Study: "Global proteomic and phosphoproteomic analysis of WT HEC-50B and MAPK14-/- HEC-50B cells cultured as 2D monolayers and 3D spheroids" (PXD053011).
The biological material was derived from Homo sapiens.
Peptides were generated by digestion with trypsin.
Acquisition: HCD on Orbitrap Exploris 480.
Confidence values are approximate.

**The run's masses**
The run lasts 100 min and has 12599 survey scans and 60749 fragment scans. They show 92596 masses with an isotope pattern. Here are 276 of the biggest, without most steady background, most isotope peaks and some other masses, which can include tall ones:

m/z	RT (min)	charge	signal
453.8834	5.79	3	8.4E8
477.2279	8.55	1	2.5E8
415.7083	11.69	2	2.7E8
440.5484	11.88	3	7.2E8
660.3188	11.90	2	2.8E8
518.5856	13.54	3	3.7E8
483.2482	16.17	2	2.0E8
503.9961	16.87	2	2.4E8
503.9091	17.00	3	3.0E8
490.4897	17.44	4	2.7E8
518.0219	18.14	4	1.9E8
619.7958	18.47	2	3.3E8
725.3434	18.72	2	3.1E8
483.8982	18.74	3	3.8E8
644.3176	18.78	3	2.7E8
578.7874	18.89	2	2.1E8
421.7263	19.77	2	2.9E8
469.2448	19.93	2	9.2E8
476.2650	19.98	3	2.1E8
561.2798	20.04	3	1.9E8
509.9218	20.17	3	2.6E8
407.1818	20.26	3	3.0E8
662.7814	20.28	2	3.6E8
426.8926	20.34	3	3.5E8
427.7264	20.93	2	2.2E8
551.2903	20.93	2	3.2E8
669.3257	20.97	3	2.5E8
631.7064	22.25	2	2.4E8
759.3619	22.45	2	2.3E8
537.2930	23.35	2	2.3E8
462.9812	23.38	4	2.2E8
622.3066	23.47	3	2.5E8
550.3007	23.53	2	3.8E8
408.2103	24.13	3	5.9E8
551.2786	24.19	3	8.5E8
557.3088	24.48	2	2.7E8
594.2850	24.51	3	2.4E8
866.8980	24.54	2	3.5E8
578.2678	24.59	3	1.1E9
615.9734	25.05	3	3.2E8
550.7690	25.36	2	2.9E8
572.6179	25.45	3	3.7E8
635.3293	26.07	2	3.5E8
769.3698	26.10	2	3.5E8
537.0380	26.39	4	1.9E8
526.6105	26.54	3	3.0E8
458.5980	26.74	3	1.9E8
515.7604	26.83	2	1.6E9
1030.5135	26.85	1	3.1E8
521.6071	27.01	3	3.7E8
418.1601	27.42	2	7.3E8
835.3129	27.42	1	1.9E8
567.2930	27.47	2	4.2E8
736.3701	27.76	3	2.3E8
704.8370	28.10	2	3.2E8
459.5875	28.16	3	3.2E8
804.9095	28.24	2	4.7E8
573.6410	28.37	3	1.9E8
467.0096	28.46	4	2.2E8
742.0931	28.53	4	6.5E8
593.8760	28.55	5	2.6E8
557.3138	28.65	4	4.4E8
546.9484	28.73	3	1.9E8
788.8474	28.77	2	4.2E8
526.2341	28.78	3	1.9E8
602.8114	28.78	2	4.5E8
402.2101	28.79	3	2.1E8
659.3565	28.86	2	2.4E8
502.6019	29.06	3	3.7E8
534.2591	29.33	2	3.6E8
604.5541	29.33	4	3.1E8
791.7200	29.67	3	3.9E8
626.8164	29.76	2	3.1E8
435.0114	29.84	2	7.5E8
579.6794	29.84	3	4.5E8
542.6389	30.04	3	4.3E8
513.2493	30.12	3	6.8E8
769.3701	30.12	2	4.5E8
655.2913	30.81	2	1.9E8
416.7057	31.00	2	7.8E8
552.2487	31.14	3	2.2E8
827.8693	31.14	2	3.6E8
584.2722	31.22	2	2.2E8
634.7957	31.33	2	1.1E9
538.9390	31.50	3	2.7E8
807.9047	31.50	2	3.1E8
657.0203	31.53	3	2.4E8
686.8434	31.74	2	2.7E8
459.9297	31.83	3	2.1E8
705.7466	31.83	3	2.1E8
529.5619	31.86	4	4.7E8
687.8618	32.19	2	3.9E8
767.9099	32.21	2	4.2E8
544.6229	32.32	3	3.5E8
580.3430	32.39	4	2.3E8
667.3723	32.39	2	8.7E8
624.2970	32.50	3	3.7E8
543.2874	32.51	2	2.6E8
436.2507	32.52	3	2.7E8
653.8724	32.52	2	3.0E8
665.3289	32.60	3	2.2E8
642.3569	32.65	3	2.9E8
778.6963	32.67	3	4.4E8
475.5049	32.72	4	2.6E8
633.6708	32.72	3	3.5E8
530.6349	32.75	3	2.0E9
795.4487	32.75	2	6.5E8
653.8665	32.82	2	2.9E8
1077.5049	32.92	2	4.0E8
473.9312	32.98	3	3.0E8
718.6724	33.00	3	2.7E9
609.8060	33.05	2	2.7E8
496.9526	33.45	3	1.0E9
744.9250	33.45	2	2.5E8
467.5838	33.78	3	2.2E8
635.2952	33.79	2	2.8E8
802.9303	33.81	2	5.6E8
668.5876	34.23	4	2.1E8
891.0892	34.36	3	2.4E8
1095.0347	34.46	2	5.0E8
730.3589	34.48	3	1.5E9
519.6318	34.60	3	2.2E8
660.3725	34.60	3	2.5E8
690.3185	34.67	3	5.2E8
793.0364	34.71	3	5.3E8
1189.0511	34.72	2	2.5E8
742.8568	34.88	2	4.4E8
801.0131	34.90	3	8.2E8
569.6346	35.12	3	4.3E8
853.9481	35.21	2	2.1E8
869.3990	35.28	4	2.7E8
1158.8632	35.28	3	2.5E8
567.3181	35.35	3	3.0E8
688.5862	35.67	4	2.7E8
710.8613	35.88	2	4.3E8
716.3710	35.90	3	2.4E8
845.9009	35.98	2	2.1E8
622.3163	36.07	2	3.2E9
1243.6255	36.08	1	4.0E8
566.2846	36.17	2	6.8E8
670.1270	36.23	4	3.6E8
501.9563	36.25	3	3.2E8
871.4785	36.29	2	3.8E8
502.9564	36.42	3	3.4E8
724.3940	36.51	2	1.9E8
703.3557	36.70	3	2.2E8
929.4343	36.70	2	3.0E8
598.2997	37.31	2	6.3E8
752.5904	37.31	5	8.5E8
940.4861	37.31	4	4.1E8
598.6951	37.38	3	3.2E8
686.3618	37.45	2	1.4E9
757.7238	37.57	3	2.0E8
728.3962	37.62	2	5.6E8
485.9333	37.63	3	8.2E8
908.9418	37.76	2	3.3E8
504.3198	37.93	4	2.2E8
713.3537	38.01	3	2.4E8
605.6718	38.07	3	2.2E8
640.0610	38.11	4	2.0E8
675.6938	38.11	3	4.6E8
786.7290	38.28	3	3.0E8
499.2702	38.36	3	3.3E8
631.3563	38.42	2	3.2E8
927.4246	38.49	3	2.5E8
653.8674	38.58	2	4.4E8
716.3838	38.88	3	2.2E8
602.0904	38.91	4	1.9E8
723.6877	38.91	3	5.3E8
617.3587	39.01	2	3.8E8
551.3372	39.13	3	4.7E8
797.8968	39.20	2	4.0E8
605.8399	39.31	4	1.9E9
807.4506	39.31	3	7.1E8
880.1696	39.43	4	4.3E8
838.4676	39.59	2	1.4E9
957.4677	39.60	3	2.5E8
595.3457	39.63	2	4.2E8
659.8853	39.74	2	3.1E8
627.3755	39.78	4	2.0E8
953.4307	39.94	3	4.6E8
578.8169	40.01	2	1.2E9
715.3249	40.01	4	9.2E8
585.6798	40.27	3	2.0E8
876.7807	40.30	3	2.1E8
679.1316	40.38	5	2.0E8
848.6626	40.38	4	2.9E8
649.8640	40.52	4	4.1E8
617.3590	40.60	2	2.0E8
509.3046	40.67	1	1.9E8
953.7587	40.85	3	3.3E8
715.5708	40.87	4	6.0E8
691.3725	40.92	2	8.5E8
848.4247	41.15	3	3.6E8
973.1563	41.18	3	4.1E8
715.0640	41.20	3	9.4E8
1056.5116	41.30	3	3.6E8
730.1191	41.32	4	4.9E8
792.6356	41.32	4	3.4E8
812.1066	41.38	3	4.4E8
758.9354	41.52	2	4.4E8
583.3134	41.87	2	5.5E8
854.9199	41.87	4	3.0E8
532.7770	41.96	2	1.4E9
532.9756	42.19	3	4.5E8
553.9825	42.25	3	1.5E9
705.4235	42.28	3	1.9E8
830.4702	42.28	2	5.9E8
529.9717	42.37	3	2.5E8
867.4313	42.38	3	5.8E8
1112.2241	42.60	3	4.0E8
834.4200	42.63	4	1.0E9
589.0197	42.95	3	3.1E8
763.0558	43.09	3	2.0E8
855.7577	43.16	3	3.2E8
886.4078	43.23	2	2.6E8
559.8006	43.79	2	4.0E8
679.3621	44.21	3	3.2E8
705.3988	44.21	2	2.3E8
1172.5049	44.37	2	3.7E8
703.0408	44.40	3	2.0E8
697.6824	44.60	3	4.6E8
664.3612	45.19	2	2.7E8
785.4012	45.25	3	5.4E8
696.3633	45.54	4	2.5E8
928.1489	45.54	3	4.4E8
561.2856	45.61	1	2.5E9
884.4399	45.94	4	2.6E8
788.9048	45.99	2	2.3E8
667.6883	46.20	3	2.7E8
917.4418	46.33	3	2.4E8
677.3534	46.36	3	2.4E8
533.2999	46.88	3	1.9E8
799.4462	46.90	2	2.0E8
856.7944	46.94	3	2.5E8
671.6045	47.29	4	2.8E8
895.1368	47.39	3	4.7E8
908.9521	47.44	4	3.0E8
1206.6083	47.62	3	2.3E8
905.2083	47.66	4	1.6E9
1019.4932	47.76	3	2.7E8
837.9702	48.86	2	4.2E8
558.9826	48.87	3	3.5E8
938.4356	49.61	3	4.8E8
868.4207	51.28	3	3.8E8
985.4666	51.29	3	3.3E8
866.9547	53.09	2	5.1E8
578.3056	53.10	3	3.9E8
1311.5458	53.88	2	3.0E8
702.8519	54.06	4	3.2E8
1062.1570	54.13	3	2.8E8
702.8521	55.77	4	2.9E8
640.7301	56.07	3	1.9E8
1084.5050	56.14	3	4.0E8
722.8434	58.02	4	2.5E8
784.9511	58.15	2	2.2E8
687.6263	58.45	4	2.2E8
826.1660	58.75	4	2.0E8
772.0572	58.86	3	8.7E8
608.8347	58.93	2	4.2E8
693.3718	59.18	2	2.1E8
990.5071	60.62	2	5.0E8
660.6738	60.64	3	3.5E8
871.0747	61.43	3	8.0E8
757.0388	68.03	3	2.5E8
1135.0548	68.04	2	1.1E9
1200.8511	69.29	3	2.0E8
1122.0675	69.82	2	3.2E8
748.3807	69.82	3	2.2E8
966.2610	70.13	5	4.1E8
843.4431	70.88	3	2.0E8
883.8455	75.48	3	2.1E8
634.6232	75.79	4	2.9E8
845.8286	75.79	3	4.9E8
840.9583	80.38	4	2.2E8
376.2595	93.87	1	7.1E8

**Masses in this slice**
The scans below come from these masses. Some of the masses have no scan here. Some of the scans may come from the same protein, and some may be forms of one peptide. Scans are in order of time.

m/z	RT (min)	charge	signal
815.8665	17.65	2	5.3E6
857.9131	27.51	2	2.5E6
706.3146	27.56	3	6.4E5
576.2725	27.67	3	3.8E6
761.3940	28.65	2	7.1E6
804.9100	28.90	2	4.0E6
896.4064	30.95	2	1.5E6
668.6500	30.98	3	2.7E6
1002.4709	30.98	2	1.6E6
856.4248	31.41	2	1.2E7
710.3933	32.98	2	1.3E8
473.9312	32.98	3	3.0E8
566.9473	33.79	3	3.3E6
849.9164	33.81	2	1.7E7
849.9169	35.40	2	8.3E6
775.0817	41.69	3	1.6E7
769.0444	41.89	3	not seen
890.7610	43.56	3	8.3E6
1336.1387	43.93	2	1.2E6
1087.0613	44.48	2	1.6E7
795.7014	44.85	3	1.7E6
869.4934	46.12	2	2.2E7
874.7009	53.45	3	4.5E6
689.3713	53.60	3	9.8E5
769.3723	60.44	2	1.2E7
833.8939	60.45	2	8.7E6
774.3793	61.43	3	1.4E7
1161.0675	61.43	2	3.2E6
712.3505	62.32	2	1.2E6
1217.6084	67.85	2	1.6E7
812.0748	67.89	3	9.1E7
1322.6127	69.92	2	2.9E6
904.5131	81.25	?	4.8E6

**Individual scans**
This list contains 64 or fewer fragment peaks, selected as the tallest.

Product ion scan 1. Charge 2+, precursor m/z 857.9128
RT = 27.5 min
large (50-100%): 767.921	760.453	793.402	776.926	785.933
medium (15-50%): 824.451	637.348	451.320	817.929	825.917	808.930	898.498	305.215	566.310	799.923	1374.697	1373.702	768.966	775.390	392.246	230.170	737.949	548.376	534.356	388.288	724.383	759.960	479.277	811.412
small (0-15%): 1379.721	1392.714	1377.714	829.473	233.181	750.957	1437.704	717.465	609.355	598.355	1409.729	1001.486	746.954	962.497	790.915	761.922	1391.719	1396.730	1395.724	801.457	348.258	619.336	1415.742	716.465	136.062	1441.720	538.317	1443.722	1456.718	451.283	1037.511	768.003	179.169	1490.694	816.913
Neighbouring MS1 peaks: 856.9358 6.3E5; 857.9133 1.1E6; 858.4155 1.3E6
Sequence: (+304.21)-SSSASS(+79.97)PEM(+15.99)K(+304.21)
Assignment confidence: confident, 98%
Marked peaks:
- y4-CH4SO, 760.45
- b6-H3PO4, 793.40
- y4, 824.45
- b4, 637.35
- y1, 451.32
- parent-CH4SO++, 825.92
- parent-H3PO4++, 808.93
- tag ion, 305.22
- b3, 566.31
- b1, 392.25
- y2-CH4SO, 534.36
- b5, 724.38
- b2, 479.28
- a4, 609.36
- y2, 598.36
- b4-H2O, 619.34
- a3, 538.32
- a2, 451.28

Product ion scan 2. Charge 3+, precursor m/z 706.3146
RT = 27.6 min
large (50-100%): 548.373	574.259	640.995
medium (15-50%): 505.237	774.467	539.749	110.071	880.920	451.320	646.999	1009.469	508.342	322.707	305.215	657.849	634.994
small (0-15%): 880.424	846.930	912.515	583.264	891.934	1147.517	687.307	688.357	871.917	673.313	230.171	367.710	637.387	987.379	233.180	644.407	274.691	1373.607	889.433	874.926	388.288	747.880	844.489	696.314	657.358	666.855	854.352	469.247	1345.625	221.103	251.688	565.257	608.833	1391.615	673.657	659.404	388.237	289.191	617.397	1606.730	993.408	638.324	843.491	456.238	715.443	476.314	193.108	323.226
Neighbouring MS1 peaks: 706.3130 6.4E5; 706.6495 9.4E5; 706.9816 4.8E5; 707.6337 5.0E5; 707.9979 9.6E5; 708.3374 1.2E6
Sequence: (+304.21)-GRSEC(+57.02)DS(+79.97)S(+79.97)PEPK(+304.21)
Assignment confidence: confident, 99%
Marked peaks:
- y2, 548.37
- b6++, 505.24
- y4, 774.47
- b7-H3PO4++, 539.75
- y1, 451.32
- b6, 1009.47
- tag ion, 305.22
- b4++, 367.71
- y2++, 274.69
- parent-H3PO4+++, 673.66
- y3-H2O, 659.40
- y5-H3PO4, 843.49

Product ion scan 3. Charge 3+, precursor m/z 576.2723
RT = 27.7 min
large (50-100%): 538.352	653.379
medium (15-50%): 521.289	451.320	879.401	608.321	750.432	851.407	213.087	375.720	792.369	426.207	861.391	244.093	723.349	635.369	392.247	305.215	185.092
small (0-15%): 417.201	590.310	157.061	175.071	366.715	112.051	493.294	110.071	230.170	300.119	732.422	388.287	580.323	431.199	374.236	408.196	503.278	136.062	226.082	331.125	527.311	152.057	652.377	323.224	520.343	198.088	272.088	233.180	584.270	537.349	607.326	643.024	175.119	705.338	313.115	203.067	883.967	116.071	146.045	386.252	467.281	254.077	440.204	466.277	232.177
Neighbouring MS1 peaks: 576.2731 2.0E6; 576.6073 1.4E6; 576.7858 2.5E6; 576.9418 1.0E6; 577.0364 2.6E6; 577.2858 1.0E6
Sequence: (+304.21)-SESDS(+79.97)SPDSK(+304.21)
Assignment confidence: likely, 65%
Also possible: (+304.21)-SESDSS(+79.97)PDSK(+304.21) (unlikely, 35%)
Marked peaks for the first candidate:
- y2, 538.35
- y3, 653.38
- b2, 521.29
- y1, 451.32
- b6-H3PO4, 879.40
- b3, 608.32
- y4, 750.43
- int PD, 213.09
- y4++, 375.72
- b5-H3PO4, 792.37
- b4, 723.35
- y3-H2O, 635.37
- b1, 392.25
- tag ion, 305.22
- int SP, 185.09
- b3-H2O, 590.31
- int SD-CO, 175.07
- y4-H2O++, 366.72
- a2, 493.29
- int SPD, 300.12
- y4-H2O, 732.42
- a3, 580.32
- b2-H2O, 503.28
- y2-H2O, 520.34
- b4-H2O, 705.34
- int SD, 203.07

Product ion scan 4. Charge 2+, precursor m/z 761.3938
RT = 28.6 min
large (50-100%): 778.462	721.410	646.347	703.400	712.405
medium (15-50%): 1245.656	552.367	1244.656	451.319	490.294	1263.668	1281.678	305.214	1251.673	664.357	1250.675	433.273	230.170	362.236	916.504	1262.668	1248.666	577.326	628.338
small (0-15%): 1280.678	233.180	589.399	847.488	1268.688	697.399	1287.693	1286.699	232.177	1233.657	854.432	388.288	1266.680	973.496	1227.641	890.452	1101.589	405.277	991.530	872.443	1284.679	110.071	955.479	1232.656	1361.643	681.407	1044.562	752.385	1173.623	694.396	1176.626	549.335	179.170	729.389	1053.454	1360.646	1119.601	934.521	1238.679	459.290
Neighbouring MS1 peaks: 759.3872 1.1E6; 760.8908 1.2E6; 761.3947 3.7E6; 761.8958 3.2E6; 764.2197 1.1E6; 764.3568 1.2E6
Sequence: (+304.21)-GAGSS(+79.97)PETK(+304.21)
Assignment confidence: confident, 99%
Marked peaks:
- y4, 778.46
- b5-H3PO4, 646.35
- parent-H3PO4++, 712.41
- y2, 552.37
- y1, 451.32
- b3, 490.29
- tag ion, 305.21
- b2, 433.27
- b1, 362.24
- b4, 577.33
- y5-H3PO4, 847.49
- b8-H3PO4, 973.50
- a2, 405.28
- y7-H3PO4, 991.53
- b7-H3PO4, 872.44
- y3, 681.41
- parent-H2O++, 752.39
- a4, 549.34
- b8-H2O, 1053.45
- y6-H3PO4, 934.52

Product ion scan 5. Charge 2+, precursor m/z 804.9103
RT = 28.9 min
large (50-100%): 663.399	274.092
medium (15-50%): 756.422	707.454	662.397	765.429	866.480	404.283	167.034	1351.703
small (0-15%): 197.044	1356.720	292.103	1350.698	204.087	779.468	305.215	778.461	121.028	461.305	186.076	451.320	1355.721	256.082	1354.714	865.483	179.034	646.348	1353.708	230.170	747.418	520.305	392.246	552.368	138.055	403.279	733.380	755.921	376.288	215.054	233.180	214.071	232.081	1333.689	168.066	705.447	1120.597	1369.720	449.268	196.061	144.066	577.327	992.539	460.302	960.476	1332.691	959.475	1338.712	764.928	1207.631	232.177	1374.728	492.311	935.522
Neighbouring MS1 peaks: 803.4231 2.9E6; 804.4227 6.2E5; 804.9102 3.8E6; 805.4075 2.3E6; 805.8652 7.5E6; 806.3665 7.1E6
Compared with scan 4, the neutral mass is about 87.03 Da heavier. Recurring here: scan 4's y1, y2 and y4. Shifted by that mass: that scan's b1 to 449.27 (b2 here), b2 to 520.31 (b3 here), b3 to 577.33 (b4 here).
Sequence: (+304.21)-SGAGS(+79.97)SPETK(+304.21)
Assignment confidence: probable, 90%
Also possible: (+304.21)-SGAGSS(+79.97)PETK(+304.21) (unlikely, 10%)
Marked peaks for the first candidate:
- y3-H2O, 663.40
- tag ion, 305.22
- y4, 778.46
- y1, 451.32
- b5-H3PO4, 646.35
- b3, 520.31
- b1, 392.25
- y2, 552.37
- b6-H3PO4, 733.38
- parent-H3PO4++, 755.92
- b2, 449.27
- b4, 577.33
- b8-H3PO4 isotope, 960.48
- b8-H3PO4, 959.48
- a3, 492.31

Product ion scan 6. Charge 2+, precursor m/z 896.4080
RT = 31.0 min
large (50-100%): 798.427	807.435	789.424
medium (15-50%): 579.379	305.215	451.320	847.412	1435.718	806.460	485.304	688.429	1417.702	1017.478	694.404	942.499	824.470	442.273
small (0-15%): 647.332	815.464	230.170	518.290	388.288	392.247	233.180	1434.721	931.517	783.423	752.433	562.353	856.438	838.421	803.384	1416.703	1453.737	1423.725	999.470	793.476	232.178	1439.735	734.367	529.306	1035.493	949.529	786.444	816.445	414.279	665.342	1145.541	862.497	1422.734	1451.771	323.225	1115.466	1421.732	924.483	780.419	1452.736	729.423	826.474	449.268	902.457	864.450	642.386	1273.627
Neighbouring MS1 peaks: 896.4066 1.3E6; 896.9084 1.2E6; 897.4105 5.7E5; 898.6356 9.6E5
Sequence: (+304.21)-SGS(+79.97)ESS(+79.97)VDQK(+304.21)
Assignment confidence: likely, 80%
Also possible: (+304.21)-SGSES(+79.97)S(+79.97)VDQK(+304.21) (unlikely, 15%)
Marked peaks for the first candidate:
- y2, 579.38
- tag ion, 305.22
- y1, 451.32
- parent-H3PO4++, 847.41
- y3, 694.40
- b4-H3PO4, 647.33
- b3-H3PO4, 518.29
- b1, 392.25
- y2-NH3, 562.35
- y4, 793.48
- b5-H3PO4, 734.37
- y6-H3PO4, 949.53
- y5-H3PO4, 862.50
- b8-H3PO4, 1115.47
- b2, 449.27

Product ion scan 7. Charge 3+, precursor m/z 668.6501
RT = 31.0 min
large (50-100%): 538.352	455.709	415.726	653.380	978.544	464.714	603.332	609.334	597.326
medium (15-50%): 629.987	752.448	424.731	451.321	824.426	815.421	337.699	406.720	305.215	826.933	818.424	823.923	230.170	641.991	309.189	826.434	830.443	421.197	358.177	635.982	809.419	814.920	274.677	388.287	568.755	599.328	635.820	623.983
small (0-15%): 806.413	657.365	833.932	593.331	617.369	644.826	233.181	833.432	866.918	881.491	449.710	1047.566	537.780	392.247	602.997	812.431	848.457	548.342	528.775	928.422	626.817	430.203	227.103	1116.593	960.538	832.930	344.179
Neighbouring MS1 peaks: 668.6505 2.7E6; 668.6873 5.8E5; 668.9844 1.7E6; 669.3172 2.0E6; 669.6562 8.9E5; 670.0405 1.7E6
Sequence: (+304.21)-SRS(+79.97)GSS(+79.97)PEVDSK(+304.21)
Assignment confidence: probable, 85%
Also possible: (+304.21)-SRS(+79.97)GS(+79.97)SPEVDSK(+304.21) (unlikely, 15%)
Marked peaks for the first candidate:
- y2, 538.35
- y3, 653.38
- y6, 978.54
- b6-H3PO4++, 464.71
- y4, 752.45
- y1, 451.32
- b4-H3PO4++, 337.70
- tag ion, 305.22
- b3-H3PO4++, 309.19
- b5-H2O++, 421.20
- b3++, 358.18
- b2++, 274.68
- b3-H3PO4, 617.37
- y5, 881.49
- y7-H3PO4, 1047.57
- b1, 392.25
- b2, 548.34
- b6-H3PO4, 928.42
- b5++, 430.20
- y6-H2O, 960.54

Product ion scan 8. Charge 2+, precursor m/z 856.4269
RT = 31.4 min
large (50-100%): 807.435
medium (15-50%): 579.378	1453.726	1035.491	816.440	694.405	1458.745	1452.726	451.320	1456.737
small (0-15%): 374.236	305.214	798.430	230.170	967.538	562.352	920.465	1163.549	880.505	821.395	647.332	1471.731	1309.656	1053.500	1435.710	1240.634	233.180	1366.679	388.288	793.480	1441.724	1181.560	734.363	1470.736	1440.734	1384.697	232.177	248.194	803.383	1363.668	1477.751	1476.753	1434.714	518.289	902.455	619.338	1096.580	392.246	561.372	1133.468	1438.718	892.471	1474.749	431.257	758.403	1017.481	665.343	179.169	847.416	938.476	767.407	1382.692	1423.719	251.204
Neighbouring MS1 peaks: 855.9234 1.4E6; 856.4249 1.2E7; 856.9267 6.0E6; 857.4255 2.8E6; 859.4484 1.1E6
Sequence: (+304.21)-S(+79.97)GSESSVDQK(+304.21)
Assignment confidence: probable, 90%
Also possible: (+304.21)-SGS(+79.97)ESSVDQK(+304.21) (unlikely, 5%)
Marked peaks for the first candidate:
- parent-H3PO4++, 807.44
- y2, 579.38
- b8-H3PO4, 1035.49
- y3, 694.41
- y1, 451.32
- tag ion, 305.21
- y6, 967.54
- y2-NH3, 562.35
- b7-H3PO4, 920.47
- b9-H3PO4, 1163.55
- y5, 880.51
- b6-H3PO4, 821.40
- b4-H3PO4, 647.33
- y9, 1240.63
- y4, 793.48
- b5-H3PO4, 734.36
- b3-H3PO4, 518.29
- y7, 1096.58
- y2-H2O, 561.37
- b8, 1133.47
- b2-H3PO4, 431.26
- parent-H2O++, 847.42

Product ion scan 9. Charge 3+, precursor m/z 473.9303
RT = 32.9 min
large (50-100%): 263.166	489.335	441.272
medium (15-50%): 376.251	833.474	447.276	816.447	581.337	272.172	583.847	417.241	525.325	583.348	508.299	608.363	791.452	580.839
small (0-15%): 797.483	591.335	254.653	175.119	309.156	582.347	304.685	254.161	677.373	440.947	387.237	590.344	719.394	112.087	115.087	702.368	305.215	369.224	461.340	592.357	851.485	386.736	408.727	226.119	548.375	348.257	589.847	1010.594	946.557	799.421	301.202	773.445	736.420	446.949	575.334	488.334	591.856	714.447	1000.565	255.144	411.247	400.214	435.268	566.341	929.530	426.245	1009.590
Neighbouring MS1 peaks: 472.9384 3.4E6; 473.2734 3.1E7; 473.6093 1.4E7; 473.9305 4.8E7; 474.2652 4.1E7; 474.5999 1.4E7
Sequence: (+304.21)-ALPQT(+79.97)PRPR
Assignment confidence: probable, 95%
Marked peaks:
- y4++, 263.17
- b2, 489.34
- parent-H3PO4+++, 441.27
- b1, 376.25
- y7-H3PO4, 833.47
- y2, 272.17
- y7-H3PO4++, 417.24
- y4, 525.33
- y4-NH3, 508.30
- y5-H3PO4, 608.36
- b5-H3PO4, 797.48
- y4-NH3++, 254.65
- y1, 175.12
- y5-H3PO4++, 304.69
- y2-H2O, 254.16
- Imm-R-NH3, 112.09
- tag ion, 305.22
- a2, 461.34
- int PQ, 226.12
- a1, 348.26
- y8-H3PO4, 946.56
- y6-H3PO4, 736.42
- b4, 714.45
- y2-NH3, 255.14
- y3-NH3, 411.25

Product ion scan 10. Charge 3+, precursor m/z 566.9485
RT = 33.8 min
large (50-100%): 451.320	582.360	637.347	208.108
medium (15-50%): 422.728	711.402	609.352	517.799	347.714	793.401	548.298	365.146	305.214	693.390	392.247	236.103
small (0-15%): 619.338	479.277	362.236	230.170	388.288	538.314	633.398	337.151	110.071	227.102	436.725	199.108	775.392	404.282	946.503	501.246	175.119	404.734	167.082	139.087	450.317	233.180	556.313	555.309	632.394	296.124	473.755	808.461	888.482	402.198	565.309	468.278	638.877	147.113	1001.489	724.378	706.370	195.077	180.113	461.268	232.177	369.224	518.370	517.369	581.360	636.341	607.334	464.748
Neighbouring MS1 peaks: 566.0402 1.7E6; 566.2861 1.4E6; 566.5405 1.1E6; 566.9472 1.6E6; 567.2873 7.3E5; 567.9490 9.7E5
Against scan 1, this peptide measures about 15.99 Da lighter. Shared peaks include scan 1's b1, b2, b4, b5 and y1. Moved by the same mass: scan 1's y2 to 582.36, y4 to 808.46.
Sequence: (+304.21)-SSSASS(+79.97)PEMK(+304.21)
Assignment confidence: confident, 98%
Marked peaks:
- y1, 451.32
- y2, 582.36
- b4, 637.35
- y3, 711.40
- a4, 609.35
- b6-H3PO4, 793.40
- b3-H2O, 548.30
- tag ion, 305.21
- y3-H2O, 693.39
- b1, 392.25
- b4-H2O, 619.34
- b2, 479.28
- a3, 538.31
- int PE, 227.10
- int PE-CO, 199.11
- y4++, 404.73
- y4, 808.46
- b5, 724.38
- b5-H2O, 706.37
- b2-H2O, 461.27

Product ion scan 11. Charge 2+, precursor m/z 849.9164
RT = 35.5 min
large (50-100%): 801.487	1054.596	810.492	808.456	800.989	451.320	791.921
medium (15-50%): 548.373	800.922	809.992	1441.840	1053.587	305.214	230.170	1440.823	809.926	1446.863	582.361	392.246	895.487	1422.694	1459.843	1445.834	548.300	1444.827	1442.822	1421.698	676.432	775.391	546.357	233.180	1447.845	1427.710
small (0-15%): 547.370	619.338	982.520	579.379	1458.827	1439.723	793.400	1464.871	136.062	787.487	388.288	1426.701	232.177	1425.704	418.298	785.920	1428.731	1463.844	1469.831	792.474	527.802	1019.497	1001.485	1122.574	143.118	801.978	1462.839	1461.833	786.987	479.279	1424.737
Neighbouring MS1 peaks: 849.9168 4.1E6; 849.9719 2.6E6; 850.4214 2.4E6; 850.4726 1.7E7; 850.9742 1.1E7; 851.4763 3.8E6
The same neutral mass as scan 10, in a different charge state, but 2 min later. A modification may sit on another residue here, which would move the fragments between the two sites. Recurring here: scan 10's b1, b2, y1, y2 and y4.
Sequence: (+304.21)-SSS(+79.97)ASSPEMK(+304.21)
Assignment confidence: confident, 98%
Marked peaks:
- y4, 808.46
- y1, 451.32
- parent-H3PO4++, 800.92
- tag ion, 305.21
- y2, 582.36
- b1, 392.25
- y5, 895.49
- b3-H3PO4, 548.30
- b4-H3PO4, 619.34
- y6, 982.52
- b6-H3PO4, 793.40
- b8-H3PO4, 1019.50
- y8-H3PO4, 1122.57
- b2, 479.28

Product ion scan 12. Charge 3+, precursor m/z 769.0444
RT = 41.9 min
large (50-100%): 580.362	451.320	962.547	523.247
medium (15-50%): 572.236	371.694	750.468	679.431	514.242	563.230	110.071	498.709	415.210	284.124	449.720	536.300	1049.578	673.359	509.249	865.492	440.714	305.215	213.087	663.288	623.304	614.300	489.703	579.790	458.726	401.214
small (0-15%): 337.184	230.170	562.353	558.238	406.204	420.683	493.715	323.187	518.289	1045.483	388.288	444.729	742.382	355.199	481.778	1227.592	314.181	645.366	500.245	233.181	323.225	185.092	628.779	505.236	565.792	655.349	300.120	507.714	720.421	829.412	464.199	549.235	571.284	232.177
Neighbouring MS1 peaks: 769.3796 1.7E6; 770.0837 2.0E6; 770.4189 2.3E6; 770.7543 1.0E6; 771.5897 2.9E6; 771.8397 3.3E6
Sequence: (+304.21)-SSGHS(+79.97)SSELSPDAVEK(+304.21)
Assignment confidence: confident, 98%
Marked peaks:
- y2, 580.36
- y1, 451.32
- y6, 962.55
- b8-H3PO4++, 523.25
- b8++, 572.24
- b5-H3PO4++, 371.69
- y4, 750.47
- y3, 679.43
- b8-H2O++, 563.23
- Imm-H, 110.07
- b7-H2O++, 498.71
- b6-H3PO4++, 415.21
- int PDA, 284.12
- b3, 536.30
- y7, 1049.58
- b4, 673.36
- y5, 865.49
- tag ion, 305.22
- int PD, 213.09
- b10-H2O++, 663.29
- b10-H3PO4++, 623.30
- b9-H3PO4++, 579.79
- b7-H3PO4++, 458.73
- b4++, 337.18
- y2-H2O, 562.35
- b5++, 420.68
- b3-H2O, 518.29
- b8-H3PO4, 1045.48
- b5-H3PO4, 742.38
- y6++, 481.78
- a4, 645.37
- int SP, 185.09
- b9++, 628.78
- b4-H2O, 655.35
- int SPD, 300.12
- b7++, 507.71
- b6-H3PO4, 829.41
- b6++, 464.20

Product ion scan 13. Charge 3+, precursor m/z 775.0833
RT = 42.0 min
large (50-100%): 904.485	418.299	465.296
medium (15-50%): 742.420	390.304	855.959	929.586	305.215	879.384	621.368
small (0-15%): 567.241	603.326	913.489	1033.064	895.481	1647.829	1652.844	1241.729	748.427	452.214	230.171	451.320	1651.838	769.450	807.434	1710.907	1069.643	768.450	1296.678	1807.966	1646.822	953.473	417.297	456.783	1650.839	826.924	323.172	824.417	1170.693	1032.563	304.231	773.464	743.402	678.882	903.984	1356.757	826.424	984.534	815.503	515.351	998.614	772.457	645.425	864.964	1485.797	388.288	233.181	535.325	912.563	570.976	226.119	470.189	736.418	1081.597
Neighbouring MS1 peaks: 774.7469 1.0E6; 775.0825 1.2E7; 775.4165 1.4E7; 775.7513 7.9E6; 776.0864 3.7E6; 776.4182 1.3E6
Sequence: (+304.21)-LPPQEDATAS(+79.97)PPRQK(+304.21)
Assignment confidence: confident, 99%
Marked peaks:
- y14-H3PO4++, 904.49
- b1, 418.30
- y5++, 465.30
- parent-H3PO4+++, 742.42
- a1, 390.30
- y13-H3PO4++, 855.96
- y5, 929.59
- tag ion, 305.22
- y9-H3PO4++, 621.37
- int PPQED, 567.24
- y9-H3PO4, 1241.73
- int PPQE, 452.21
- y1, 451.32
- y12-H3PO4++, 807.43
- y13-H3PO4, 1710.91
- y7-H3PO4, 1069.64
- b10-H3PO4, 1296.68
- y14-H3PO4, 1807.97
- y14++, 953.47
- y5-NH3++, 456.78
- int PPQ, 323.17
- y8-H3PO4, 1170.69
- y11-H3PO4++, 743.40
- y10-H3PO4++, 678.88
- y10-H3PO4, 1356.76
- b6, 984.53
- y4-NH3, 815.50
- b2, 515.35
- y6-H3PO4, 998.61
- y11-H3PO4, 1485.80
- y7-H3PO4++, 535.33
- y5-NH3, 912.56
- int PQ, 226.12
- int PQED, 470.19

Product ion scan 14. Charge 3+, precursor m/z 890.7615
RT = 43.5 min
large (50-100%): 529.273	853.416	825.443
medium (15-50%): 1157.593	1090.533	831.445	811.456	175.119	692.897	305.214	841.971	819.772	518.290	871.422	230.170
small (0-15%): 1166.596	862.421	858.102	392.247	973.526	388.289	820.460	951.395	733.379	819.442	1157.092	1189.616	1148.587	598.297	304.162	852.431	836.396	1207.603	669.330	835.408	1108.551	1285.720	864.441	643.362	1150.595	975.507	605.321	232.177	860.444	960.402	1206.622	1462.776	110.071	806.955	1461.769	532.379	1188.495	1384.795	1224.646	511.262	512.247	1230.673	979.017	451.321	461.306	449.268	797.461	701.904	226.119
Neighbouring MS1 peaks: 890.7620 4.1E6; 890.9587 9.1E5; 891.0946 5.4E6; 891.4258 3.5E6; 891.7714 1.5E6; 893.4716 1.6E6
Sequence: (+304.21)-SGS(+79.97)SQELDVK(+304.21)PSAS(+79.97)PQER
Assignment confidence: probable, 90%
Also possible: (+304.21)-SGSS(+79.97)QELDVK(+304.21)PSAS(+79.97)PQER (unlikely, 5%)
Marked peaks for the first candidate:
- y4, 529.27
- y8-H3PO4, 853.42
- b8-H3PO4, 1090.53
- b10-H3PO4++, 811.46
- y1, 175.12
- y10-H3PO4++, 692.90
- tag ion, 305.21
- b3-H3PO4, 518.29
- b6-H3PO4, 862.42
- parent-H3PO4+++, 858.10
- b1, 392.25
- y8, 951.40
- b5-H3PO4, 733.38
- y5-H3PO4, 598.30
- y2, 304.16
- y6-H3PO4, 669.33
- y9-H3PO4, 1285.72
- y9-H3PO4++, 643.36
- b7-H3PO4, 975.51
- b4-H3PO4, 605.32
- b10++, 860.44
- b6, 960.40
- y12-H3PO4++, 806.96
- int VK(+304.21), 532.38
- y10-H3PO4, 1384.80
- y4-H2O, 511.26
- y4-NH3, 512.25
- b2, 449.27
- int PQ, 226.12

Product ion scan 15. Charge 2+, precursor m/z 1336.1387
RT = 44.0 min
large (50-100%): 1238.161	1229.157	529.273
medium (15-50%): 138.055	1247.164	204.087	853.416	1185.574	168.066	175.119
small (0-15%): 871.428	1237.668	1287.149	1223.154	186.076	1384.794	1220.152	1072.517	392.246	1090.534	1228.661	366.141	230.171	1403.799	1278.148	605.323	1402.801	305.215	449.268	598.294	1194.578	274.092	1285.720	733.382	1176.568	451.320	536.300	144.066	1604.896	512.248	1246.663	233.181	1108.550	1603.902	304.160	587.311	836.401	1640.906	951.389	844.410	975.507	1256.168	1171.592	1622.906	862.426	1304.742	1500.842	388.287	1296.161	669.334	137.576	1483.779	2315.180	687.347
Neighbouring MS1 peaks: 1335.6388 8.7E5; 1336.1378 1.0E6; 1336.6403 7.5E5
Sequence: (+304.21)-SGSS(+79.97)QELDVK(+304.21)PSAS(+79.97)PQER isolated at M+1
Assignment confidence: probable, 95%
Marked peaks:
- y4, 529.27
- y8-H3PO4, 853.42
- y1, 175.12
- y10-H3PO4, 1384.79
- b1, 392.25
- b8-H3PO4, 1090.53
- b4-H3PO4, 605.32
- tag ion, 305.22
- b2, 449.27
- y5-H3PO4, 598.29
- y9-H3PO4, 1285.72
- b5-H3PO4, 733.38
- b3, 536.30
- y4-NH3, 512.25
- y2, 304.16
- y8, 951.39
- b7-H3PO4, 975.51
- b6-H3PO4, 862.43
- y6-H3PO4, 669.33

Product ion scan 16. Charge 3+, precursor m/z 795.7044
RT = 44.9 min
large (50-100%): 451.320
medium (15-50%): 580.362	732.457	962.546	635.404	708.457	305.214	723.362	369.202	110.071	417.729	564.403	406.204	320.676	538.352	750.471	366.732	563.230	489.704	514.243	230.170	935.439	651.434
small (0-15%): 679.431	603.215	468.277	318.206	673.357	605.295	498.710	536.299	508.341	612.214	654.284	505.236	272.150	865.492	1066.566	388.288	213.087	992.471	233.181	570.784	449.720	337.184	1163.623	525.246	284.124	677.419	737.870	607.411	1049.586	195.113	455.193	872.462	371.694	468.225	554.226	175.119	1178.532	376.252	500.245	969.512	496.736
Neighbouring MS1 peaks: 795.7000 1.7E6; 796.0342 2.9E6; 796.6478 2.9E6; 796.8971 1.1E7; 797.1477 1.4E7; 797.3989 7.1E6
Compared with scan 12, this peptide measures about 79.98 Da heavier. Shared peaks include scan 12's b4++, y1, y2, y3, y4, y5, y6 and y7. Shifted by that mass, divided by the ion's charge: scan 12's b8++ to 612.21.
Sequence: (+304.21)-SSGHS(+79.97)S(+79.97)SELSPDAVEK(+304.21)
Assignment confidence: probable, 85%
Also possible: (+304.21)-SSGHS(+79.97)SS(+79.97)ELSPDAVEK(+304.21) (unlikely, 15%)
Marked peaks for the first candidate:
- y1, 451.32
- y2, 580.36
- y4-H2O, 732.46
- y6, 962.55
- tag ion, 305.21
- Imm-H, 110.07
- y4, 750.47
- y4-H2O++, 366.73
- b8-H3PO4++, 563.23
- y3, 679.43
- b8-H2O++, 603.22
- b4, 673.36
- b7-H3PO4++, 498.71
- b3, 536.30
- b8++, 612.21
- y5, 865.49
- int PD, 213.09
- b4++, 337.18
- int PDA, 284.12
- y7, 1049.59
- b6-H3PO4++, 455.19
- b5-H3PO4++, 371.69

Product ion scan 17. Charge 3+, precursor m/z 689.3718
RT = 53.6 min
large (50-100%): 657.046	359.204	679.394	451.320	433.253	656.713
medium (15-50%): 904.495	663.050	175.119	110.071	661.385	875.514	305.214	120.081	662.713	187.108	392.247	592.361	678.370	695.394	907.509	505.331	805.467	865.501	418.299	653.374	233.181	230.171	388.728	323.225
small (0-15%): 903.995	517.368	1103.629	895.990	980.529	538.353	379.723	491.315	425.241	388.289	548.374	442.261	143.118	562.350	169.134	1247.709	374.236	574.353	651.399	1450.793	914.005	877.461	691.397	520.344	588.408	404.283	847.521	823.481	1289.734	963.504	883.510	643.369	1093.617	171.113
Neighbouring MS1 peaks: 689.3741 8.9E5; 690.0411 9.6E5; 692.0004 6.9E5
Sequence: (+304.21)-SISSPVLDAVPRT(+79.97)PSR
Assignment confidence: confident, 99%
Marked peaks:
- parent-H3PO4+++ isotope, 657.05
- y3, 359.20
- b4, 679.39
- y8-H3PO4++, 433.25
- parent-H3PO4+++, 656.71
- y1, 175.12
- b4-H2O, 661.39
- b6, 875.51
- tag ion, 305.21
- b1, 392.25
- b3, 592.36
- y6-H3PO4, 695.39
- b2, 505.33
- b13-H3PO4++, 805.47
- y8-H3PO4, 865.50
- b8, 1103.63
- y9-H3PO4, 980.53
- int PVLD, 425.24
- b3-H2O, 574.35
- a4, 651.40
- a6, 847.52
- y12-H3PO4, 1289.73
- y10-H3PO4, 1093.62

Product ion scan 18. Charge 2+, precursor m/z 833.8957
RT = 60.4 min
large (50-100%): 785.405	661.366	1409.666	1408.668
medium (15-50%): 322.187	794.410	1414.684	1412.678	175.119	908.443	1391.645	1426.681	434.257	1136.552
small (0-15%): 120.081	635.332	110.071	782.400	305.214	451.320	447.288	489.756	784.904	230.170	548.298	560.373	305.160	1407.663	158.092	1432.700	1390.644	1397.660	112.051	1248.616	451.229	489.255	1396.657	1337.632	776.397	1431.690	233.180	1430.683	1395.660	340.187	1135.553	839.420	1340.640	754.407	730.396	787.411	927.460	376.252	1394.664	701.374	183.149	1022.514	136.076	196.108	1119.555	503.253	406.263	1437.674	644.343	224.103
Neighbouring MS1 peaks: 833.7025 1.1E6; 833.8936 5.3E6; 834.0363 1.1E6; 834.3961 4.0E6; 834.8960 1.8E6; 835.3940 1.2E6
Sequence: (+304.21)-ENSFGS(+79.97)PLEFR
Assignment confidence: confident, 99%
Marked peaks:
- y5, 661.37
- y2, 322.19
- y1, 175.12
- b6-H3PO4, 908.44
- b1, 434.26
- Imm-F, 120.08
- b3, 635.33
- b4, 782.40
- tag ion, 305.21
- parent-H3PO4++, 784.90
- b2, 548.30
- y2-NH3, 305.16
- y1-NH3, 158.09
- y3, 451.23
- int PLE, 340.19
- y10-H3PO4, 1135.55
- b5, 839.42
- a4, 754.41
- y7-H3PO4, 787.41
- a1, 406.26
- y5-NH3, 644.34

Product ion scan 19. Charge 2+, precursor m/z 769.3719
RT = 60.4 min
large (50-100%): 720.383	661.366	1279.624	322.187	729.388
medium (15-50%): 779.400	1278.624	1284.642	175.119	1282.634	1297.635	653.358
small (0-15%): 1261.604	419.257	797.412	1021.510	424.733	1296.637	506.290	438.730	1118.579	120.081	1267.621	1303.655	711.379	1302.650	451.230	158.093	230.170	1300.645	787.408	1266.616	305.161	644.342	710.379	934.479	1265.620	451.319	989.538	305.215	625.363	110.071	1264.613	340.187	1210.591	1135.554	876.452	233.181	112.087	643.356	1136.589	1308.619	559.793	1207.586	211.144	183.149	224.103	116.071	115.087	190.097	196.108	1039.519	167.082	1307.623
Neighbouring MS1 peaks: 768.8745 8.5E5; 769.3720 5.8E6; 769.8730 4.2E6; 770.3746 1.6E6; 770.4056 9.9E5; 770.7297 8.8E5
Compared with scan 18, the neutral mass is about 129.05 Da lighter. The two peak together, so the shorter may have broken off the longer in the ion source. Recurring here: that scan's y1, y2, y3 and y5. Moved by the same mass: that scan's b2 to 419.26 (b1 here), b3 to 506.29 (b2 here), b4 to 653.36 (b3 here), b5 to 710.38 (b4 here).
Sequence: (+304.21)-NSFGS(+79.97)PLEFR
Assignment confidence: confident, 99%
Marked peaks:
- parent-H3PO4++, 720.38
- y5, 661.37
- y2, 322.19
- b5-H3PO4, 779.40
- y1, 175.12
- b3, 653.36
- b1, 419.26
- y9-H3PO4, 1021.51
- b2, 506.29
- b8-H3PO4, 1118.58
- Imm-F, 120.08
- y3, 451.23
- y1-NH3, 158.09
- y7-H3PO4, 787.41
- y2-NH3, 305.16
- y5-NH3, 644.34
- b4, 710.38
- y8-H3PO4, 934.48
- b7-H3PO4, 989.54
- tag ion, 305.22
- a3, 625.36
- int PLE, 340.19
- b6-H3PO4, 876.45
- Imm-R-NH3, 112.09
- y5-H2O, 643.36
- int PL, 211.14
- int PL-CO, 183.15

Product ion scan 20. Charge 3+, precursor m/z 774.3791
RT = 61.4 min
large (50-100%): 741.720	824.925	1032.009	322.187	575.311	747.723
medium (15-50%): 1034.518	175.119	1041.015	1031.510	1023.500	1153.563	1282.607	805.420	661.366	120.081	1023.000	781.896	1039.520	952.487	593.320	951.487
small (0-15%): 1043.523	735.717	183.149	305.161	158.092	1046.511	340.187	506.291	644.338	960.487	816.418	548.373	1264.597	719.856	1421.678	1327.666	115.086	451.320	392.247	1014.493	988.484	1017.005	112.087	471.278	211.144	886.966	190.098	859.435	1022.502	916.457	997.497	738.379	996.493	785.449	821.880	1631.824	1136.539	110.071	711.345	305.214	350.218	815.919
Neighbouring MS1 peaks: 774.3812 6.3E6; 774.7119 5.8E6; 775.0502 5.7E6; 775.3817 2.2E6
Compared with scan 18, this peptide measures about 654.34 Da heavier. Shared peaks include that scan's y1, y2 and y5.
Sequence: (+304.21)-SNS(+79.97)PLRENSFGSPLEFR
Assignment confidence: confident, 99%
Marked peaks:
- parent-H3PO4+++, 741.72
- y14++, 824.93
- y2, 322.19
- b3-H3PO4, 575.31
- y1, 175.12
- y10, 1153.56
- b8, 1282.61
- y7, 805.42
- y5, 661.37
- Imm-F, 120.08
- b12-H3PO4++, 781.90
- b6, 1039.52
- y8, 952.49
- b15-H3PO4++, 951.49
- int PL-CO, 183.15
- y2-NH3, 305.16
- y1-NH3, 158.09
- int PLE, 340.19
- b2, 506.29
- y5-NH3, 644.34
- y14-NH3++, 816.42
- b8-H2O, 1264.60
- y12++, 719.86
- y12-NH3, 1421.68
- b1, 392.25
- Imm-R-NH3, 112.09
- b6-H3PO4++, 471.28
- int PL, 211.14
- b14-H3PO4++, 886.97
- y15-H3PO4++, 859.44
- b6-NH3, 1022.50
- y16-H3PO4++, 916.46
- b11-H3PO4++, 738.38
- b5-H3PO4, 785.45
- b12-H2O++, 821.88
- y14-NH3, 1631.82
- y10-NH3, 1136.54
- y12-NH3++, 711.35
- tag ion, 305.21
- y14-H2O++, 815.92

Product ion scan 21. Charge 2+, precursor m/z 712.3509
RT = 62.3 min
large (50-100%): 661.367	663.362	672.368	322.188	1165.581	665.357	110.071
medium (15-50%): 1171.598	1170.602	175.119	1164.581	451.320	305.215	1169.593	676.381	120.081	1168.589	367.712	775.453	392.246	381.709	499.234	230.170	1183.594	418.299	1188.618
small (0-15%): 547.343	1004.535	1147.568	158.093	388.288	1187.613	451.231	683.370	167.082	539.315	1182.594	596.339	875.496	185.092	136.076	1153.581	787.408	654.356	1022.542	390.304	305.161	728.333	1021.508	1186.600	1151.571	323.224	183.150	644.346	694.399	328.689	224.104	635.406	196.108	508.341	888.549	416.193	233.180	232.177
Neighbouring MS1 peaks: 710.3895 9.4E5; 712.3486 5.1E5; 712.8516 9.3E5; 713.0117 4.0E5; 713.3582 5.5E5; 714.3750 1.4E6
Relative to scan 19, the neutral mass is about 114.04 Da lighter. Recurring here: that scan's y1, y2, y3 and y5. Moved by the same mass: scan 19's b2 to 392.25 (b1 here), b3 to 539.32 (b2 here), b4 to 596.34 (b3 here).
Sequence: (+304.21)-SFGS(+79.97)PLEFR
Assignment confidence: confident, 99%
Marked peaks:
- y5, 661.37
- parent-H3PO4++, 663.36
- y2, 322.19
- b4-H3PO4, 665.36
- y1, 175.12
- tag ion, 305.22
- Imm-F, 120.08
- b1, 392.25
- b7-H3PO4, 1004.54
- y1-NH3, 158.09
- y3, 451.23
- b2, 539.32
- b3, 596.34
- b6-H3PO4, 875.50
- y7-H3PO4, 787.41
- y2-NH3, 305.16
- y5-NH3, 644.35

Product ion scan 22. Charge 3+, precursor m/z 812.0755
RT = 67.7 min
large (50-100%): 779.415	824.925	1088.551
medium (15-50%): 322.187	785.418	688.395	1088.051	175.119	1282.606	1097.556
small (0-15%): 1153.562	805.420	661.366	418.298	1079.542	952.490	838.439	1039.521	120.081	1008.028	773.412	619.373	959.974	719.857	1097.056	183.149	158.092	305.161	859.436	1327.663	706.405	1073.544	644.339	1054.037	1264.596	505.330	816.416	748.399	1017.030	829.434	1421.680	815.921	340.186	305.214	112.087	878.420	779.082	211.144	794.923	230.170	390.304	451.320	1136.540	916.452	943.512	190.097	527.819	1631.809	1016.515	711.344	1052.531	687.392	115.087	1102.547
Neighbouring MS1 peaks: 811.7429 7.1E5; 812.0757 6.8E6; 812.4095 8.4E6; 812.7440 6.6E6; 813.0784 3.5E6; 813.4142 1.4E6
Compared with scan 20, this peptide measures about 113.09 Da heavier. Shared peaks include scan 20's y1, y2, y5, y7, y8, y10, y12++ and y14++. Shifted by that mass: scan 20's b1 to 505.33 (b2 here), b2 to 619.37 (b3 here).
Sequence: (+304.21)-LSNS(+79.97)PLRENSFGSPLEFR
Assignment confidence: confident, 99%
Marked peaks:
- parent-H3PO4+++, 779.42
- y14++, 824.93
- y2, 322.19
- b4-H3PO4, 688.40
- y1, 175.12
- y11, 1282.61
- y10, 1153.56
- y7, 805.42
- y5, 661.37
- b1, 418.30
- y8, 952.49
- b13-H3PO4++, 838.44
- y9, 1039.52
- Imm-F, 120.08
- b16-H3PO4++, 1008.03
- b3, 619.37
- y17-H3PO4++, 959.97
- y12++, 719.86
- int PL-CO, 183.15
- y1-NH3, 158.09
- y2-NH3, 305.16
- y15-H3PO4++, 859.44
- y5-NH3, 644.34
- y11-H2O, 1264.60
- b2, 505.33
- y14-NH3++, 816.42
- y6, 748.40
- y12-NH3, 1421.68
- y14-H2O++, 815.92
- int PLE, 340.19
- tag ion, 305.21
- Imm-R-NH3, 112.09
- b13-H2O++, 878.42
- int PL, 211.14
- b12-H3PO4++, 794.92
- a1, 390.30
- y10-NH3, 1136.54
- y16-H3PO4++, 916.45
- b15-H3PO4++, 943.51
- b7-H3PO4++, 527.82
- y14-NH3, 1631.81
- y12-NH3++, 711.34

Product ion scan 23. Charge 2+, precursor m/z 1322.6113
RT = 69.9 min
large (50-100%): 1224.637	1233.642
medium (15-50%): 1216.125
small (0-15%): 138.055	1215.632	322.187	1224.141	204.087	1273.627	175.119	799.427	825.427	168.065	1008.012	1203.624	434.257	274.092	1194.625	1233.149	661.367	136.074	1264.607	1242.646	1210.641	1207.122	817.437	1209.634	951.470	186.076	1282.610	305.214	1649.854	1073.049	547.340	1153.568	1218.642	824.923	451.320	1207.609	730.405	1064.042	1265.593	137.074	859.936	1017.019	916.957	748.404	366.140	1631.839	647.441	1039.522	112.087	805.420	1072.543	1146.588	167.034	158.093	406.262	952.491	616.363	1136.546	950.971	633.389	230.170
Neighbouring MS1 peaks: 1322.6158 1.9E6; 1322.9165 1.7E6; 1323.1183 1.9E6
Sequence: (+304.21)-ELS(+79.97)NS(+79.97)PLRENSFGSPLEFR isolated at M+1
Assignment confidence: probable, 90%
Marked peaks:
- y2, 322.19
- y1, 175.12
- y14++ isotope, 825.43
- b1, 434.26
- y5, 661.37
- y11-H2O, 1264.61
- y11, 1282.61
- tag ion, 305.21
- b2, 547.34
- y10, 1153.57
- y14++, 824.92
- b4-H3PO4, 730.41
- y11-NH3, 1265.59
- y6, 748.40
- y9, 1039.52
- Imm-R-NH3, 112.09
- y7, 805.42
- y1-NH3, 158.09
- a1, 406.26
- y8, 952.49
- b3-H3PO4, 616.36
- y10-NH3, 1136.55

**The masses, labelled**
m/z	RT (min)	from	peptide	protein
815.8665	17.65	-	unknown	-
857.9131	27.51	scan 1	(+304.21)-SSSASS(+79.97)PEM(+15.99)K(+304.21)	SRRM2
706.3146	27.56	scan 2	(+304.21)-GRSEC(+57.02)DS(+79.97)S(+79.97)PEPK(+304.21)	SRRM2
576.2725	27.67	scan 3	(+304.21)-SESDS(+79.97)SPDSK(+304.21) (site uncertain)	SRRM2
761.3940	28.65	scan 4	(+304.21)-GAGSS(+79.97)PETK(+304.21)	SRRM2
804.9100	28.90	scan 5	(+304.21)-SGAGS(+79.97)SPETK(+304.21) (site uncertain)	SRRM2
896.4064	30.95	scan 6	(+304.21)-SGS(+79.97)ESS(+79.97)VDQK(+304.21) (site uncertain)	SRRM2
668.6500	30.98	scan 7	(+304.21)-SRS(+79.97)GSS(+79.97)PEVDSK(+304.21) (site uncertain)	SRRM2
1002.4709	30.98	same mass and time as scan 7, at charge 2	(+304.21)-SRS(+79.97)GSS(+79.97)PEVDSK(+304.21) (site uncertain)	SRRM2
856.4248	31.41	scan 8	(+304.21)-S(+79.97)GSESSVDQK(+304.21) (site uncertain)	SRRM2
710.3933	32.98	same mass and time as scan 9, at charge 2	(+304.21)-ALPQT(+79.97)PRPR	SRRM2
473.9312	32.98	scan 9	(+304.21)-ALPQT(+79.97)PRPR	SRRM2
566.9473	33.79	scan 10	(+304.21)-SSSASS(+79.97)PEMK(+304.21)	SRRM2
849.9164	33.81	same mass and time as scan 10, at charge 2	(+304.21)-SSSASS(+79.97)PEMK(+304.21)	SRRM2
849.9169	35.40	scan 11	(+304.21)-SSS(+79.97)ASSPEMK(+304.21)	SRRM2
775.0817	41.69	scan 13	(+304.21)-LPPQEDATAS(+79.97)PPRQK(+304.21)	SRRM2
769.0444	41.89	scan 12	(+304.21)-SSGHS(+79.97)SSELSPDAVEK(+304.21)	SRRM2
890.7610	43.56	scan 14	(+304.21)-SGS(+79.97)SQELDVK(+304.21)PSAS(+79.97)PQER (site uncertain)	SRRM2
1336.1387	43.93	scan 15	(+304.21)-SGSS(+79.97)QELDVK(+304.21)PSAS(+79.97)PQER isolated at M+1	SRRM2
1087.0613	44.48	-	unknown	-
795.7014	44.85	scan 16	(+304.21)-SSGHS(+79.97)S(+79.97)SELSPDAVEK(+304.21) (site uncertain)	SRRM2
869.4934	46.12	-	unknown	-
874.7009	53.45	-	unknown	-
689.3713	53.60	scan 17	(+304.21)-SISSPVLDAVPRT(+79.97)PSR	SRRM2
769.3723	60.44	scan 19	(+304.21)-NSFGS(+79.97)PLEFR	SRRM2
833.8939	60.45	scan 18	(+304.21)-ENSFGS(+79.97)PLEFR	SRRM2
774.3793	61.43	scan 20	(+304.21)-SNS(+79.97)PLRENSFGSPLEFR	SRRM2
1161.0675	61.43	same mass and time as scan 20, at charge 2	(+304.21)-SNS(+79.97)PLRENSFGSPLEFR	SRRM2
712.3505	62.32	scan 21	(+304.21)-SFGS(+79.97)PLEFR	SRRM2
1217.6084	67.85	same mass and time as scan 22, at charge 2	(+304.21)-LSNS(+79.97)PLRENSFGSPLEFR	SRRM2
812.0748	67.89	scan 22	(+304.21)-LSNS(+79.97)PLRENSFGSPLEFR	SRRM2
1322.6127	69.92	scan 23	(+304.21)-ELS(+79.97)NS(+79.97)PLRENSFGSPLEFR isolated at M+1	SRRM2
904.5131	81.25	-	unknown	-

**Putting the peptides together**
- Scans 1, 2, 3, 4, 5, 6, 7, 8, 9, 10, 11, 12, 13, 14, 15, 16, 17, 18, 19, 20, 21, 22 and 23: 18 peptides of Serine/arginine repetitive matrix protein 2 (SRRM2, Q9UQ35). These scans cover residues 1170-1184, 1214-1223, 1316-1334, 1378-1393, 1401-1416, 1419-1428, 1476-1496, 1517-1526, 1539-1566 and 1577-1588 of its 2752 residues.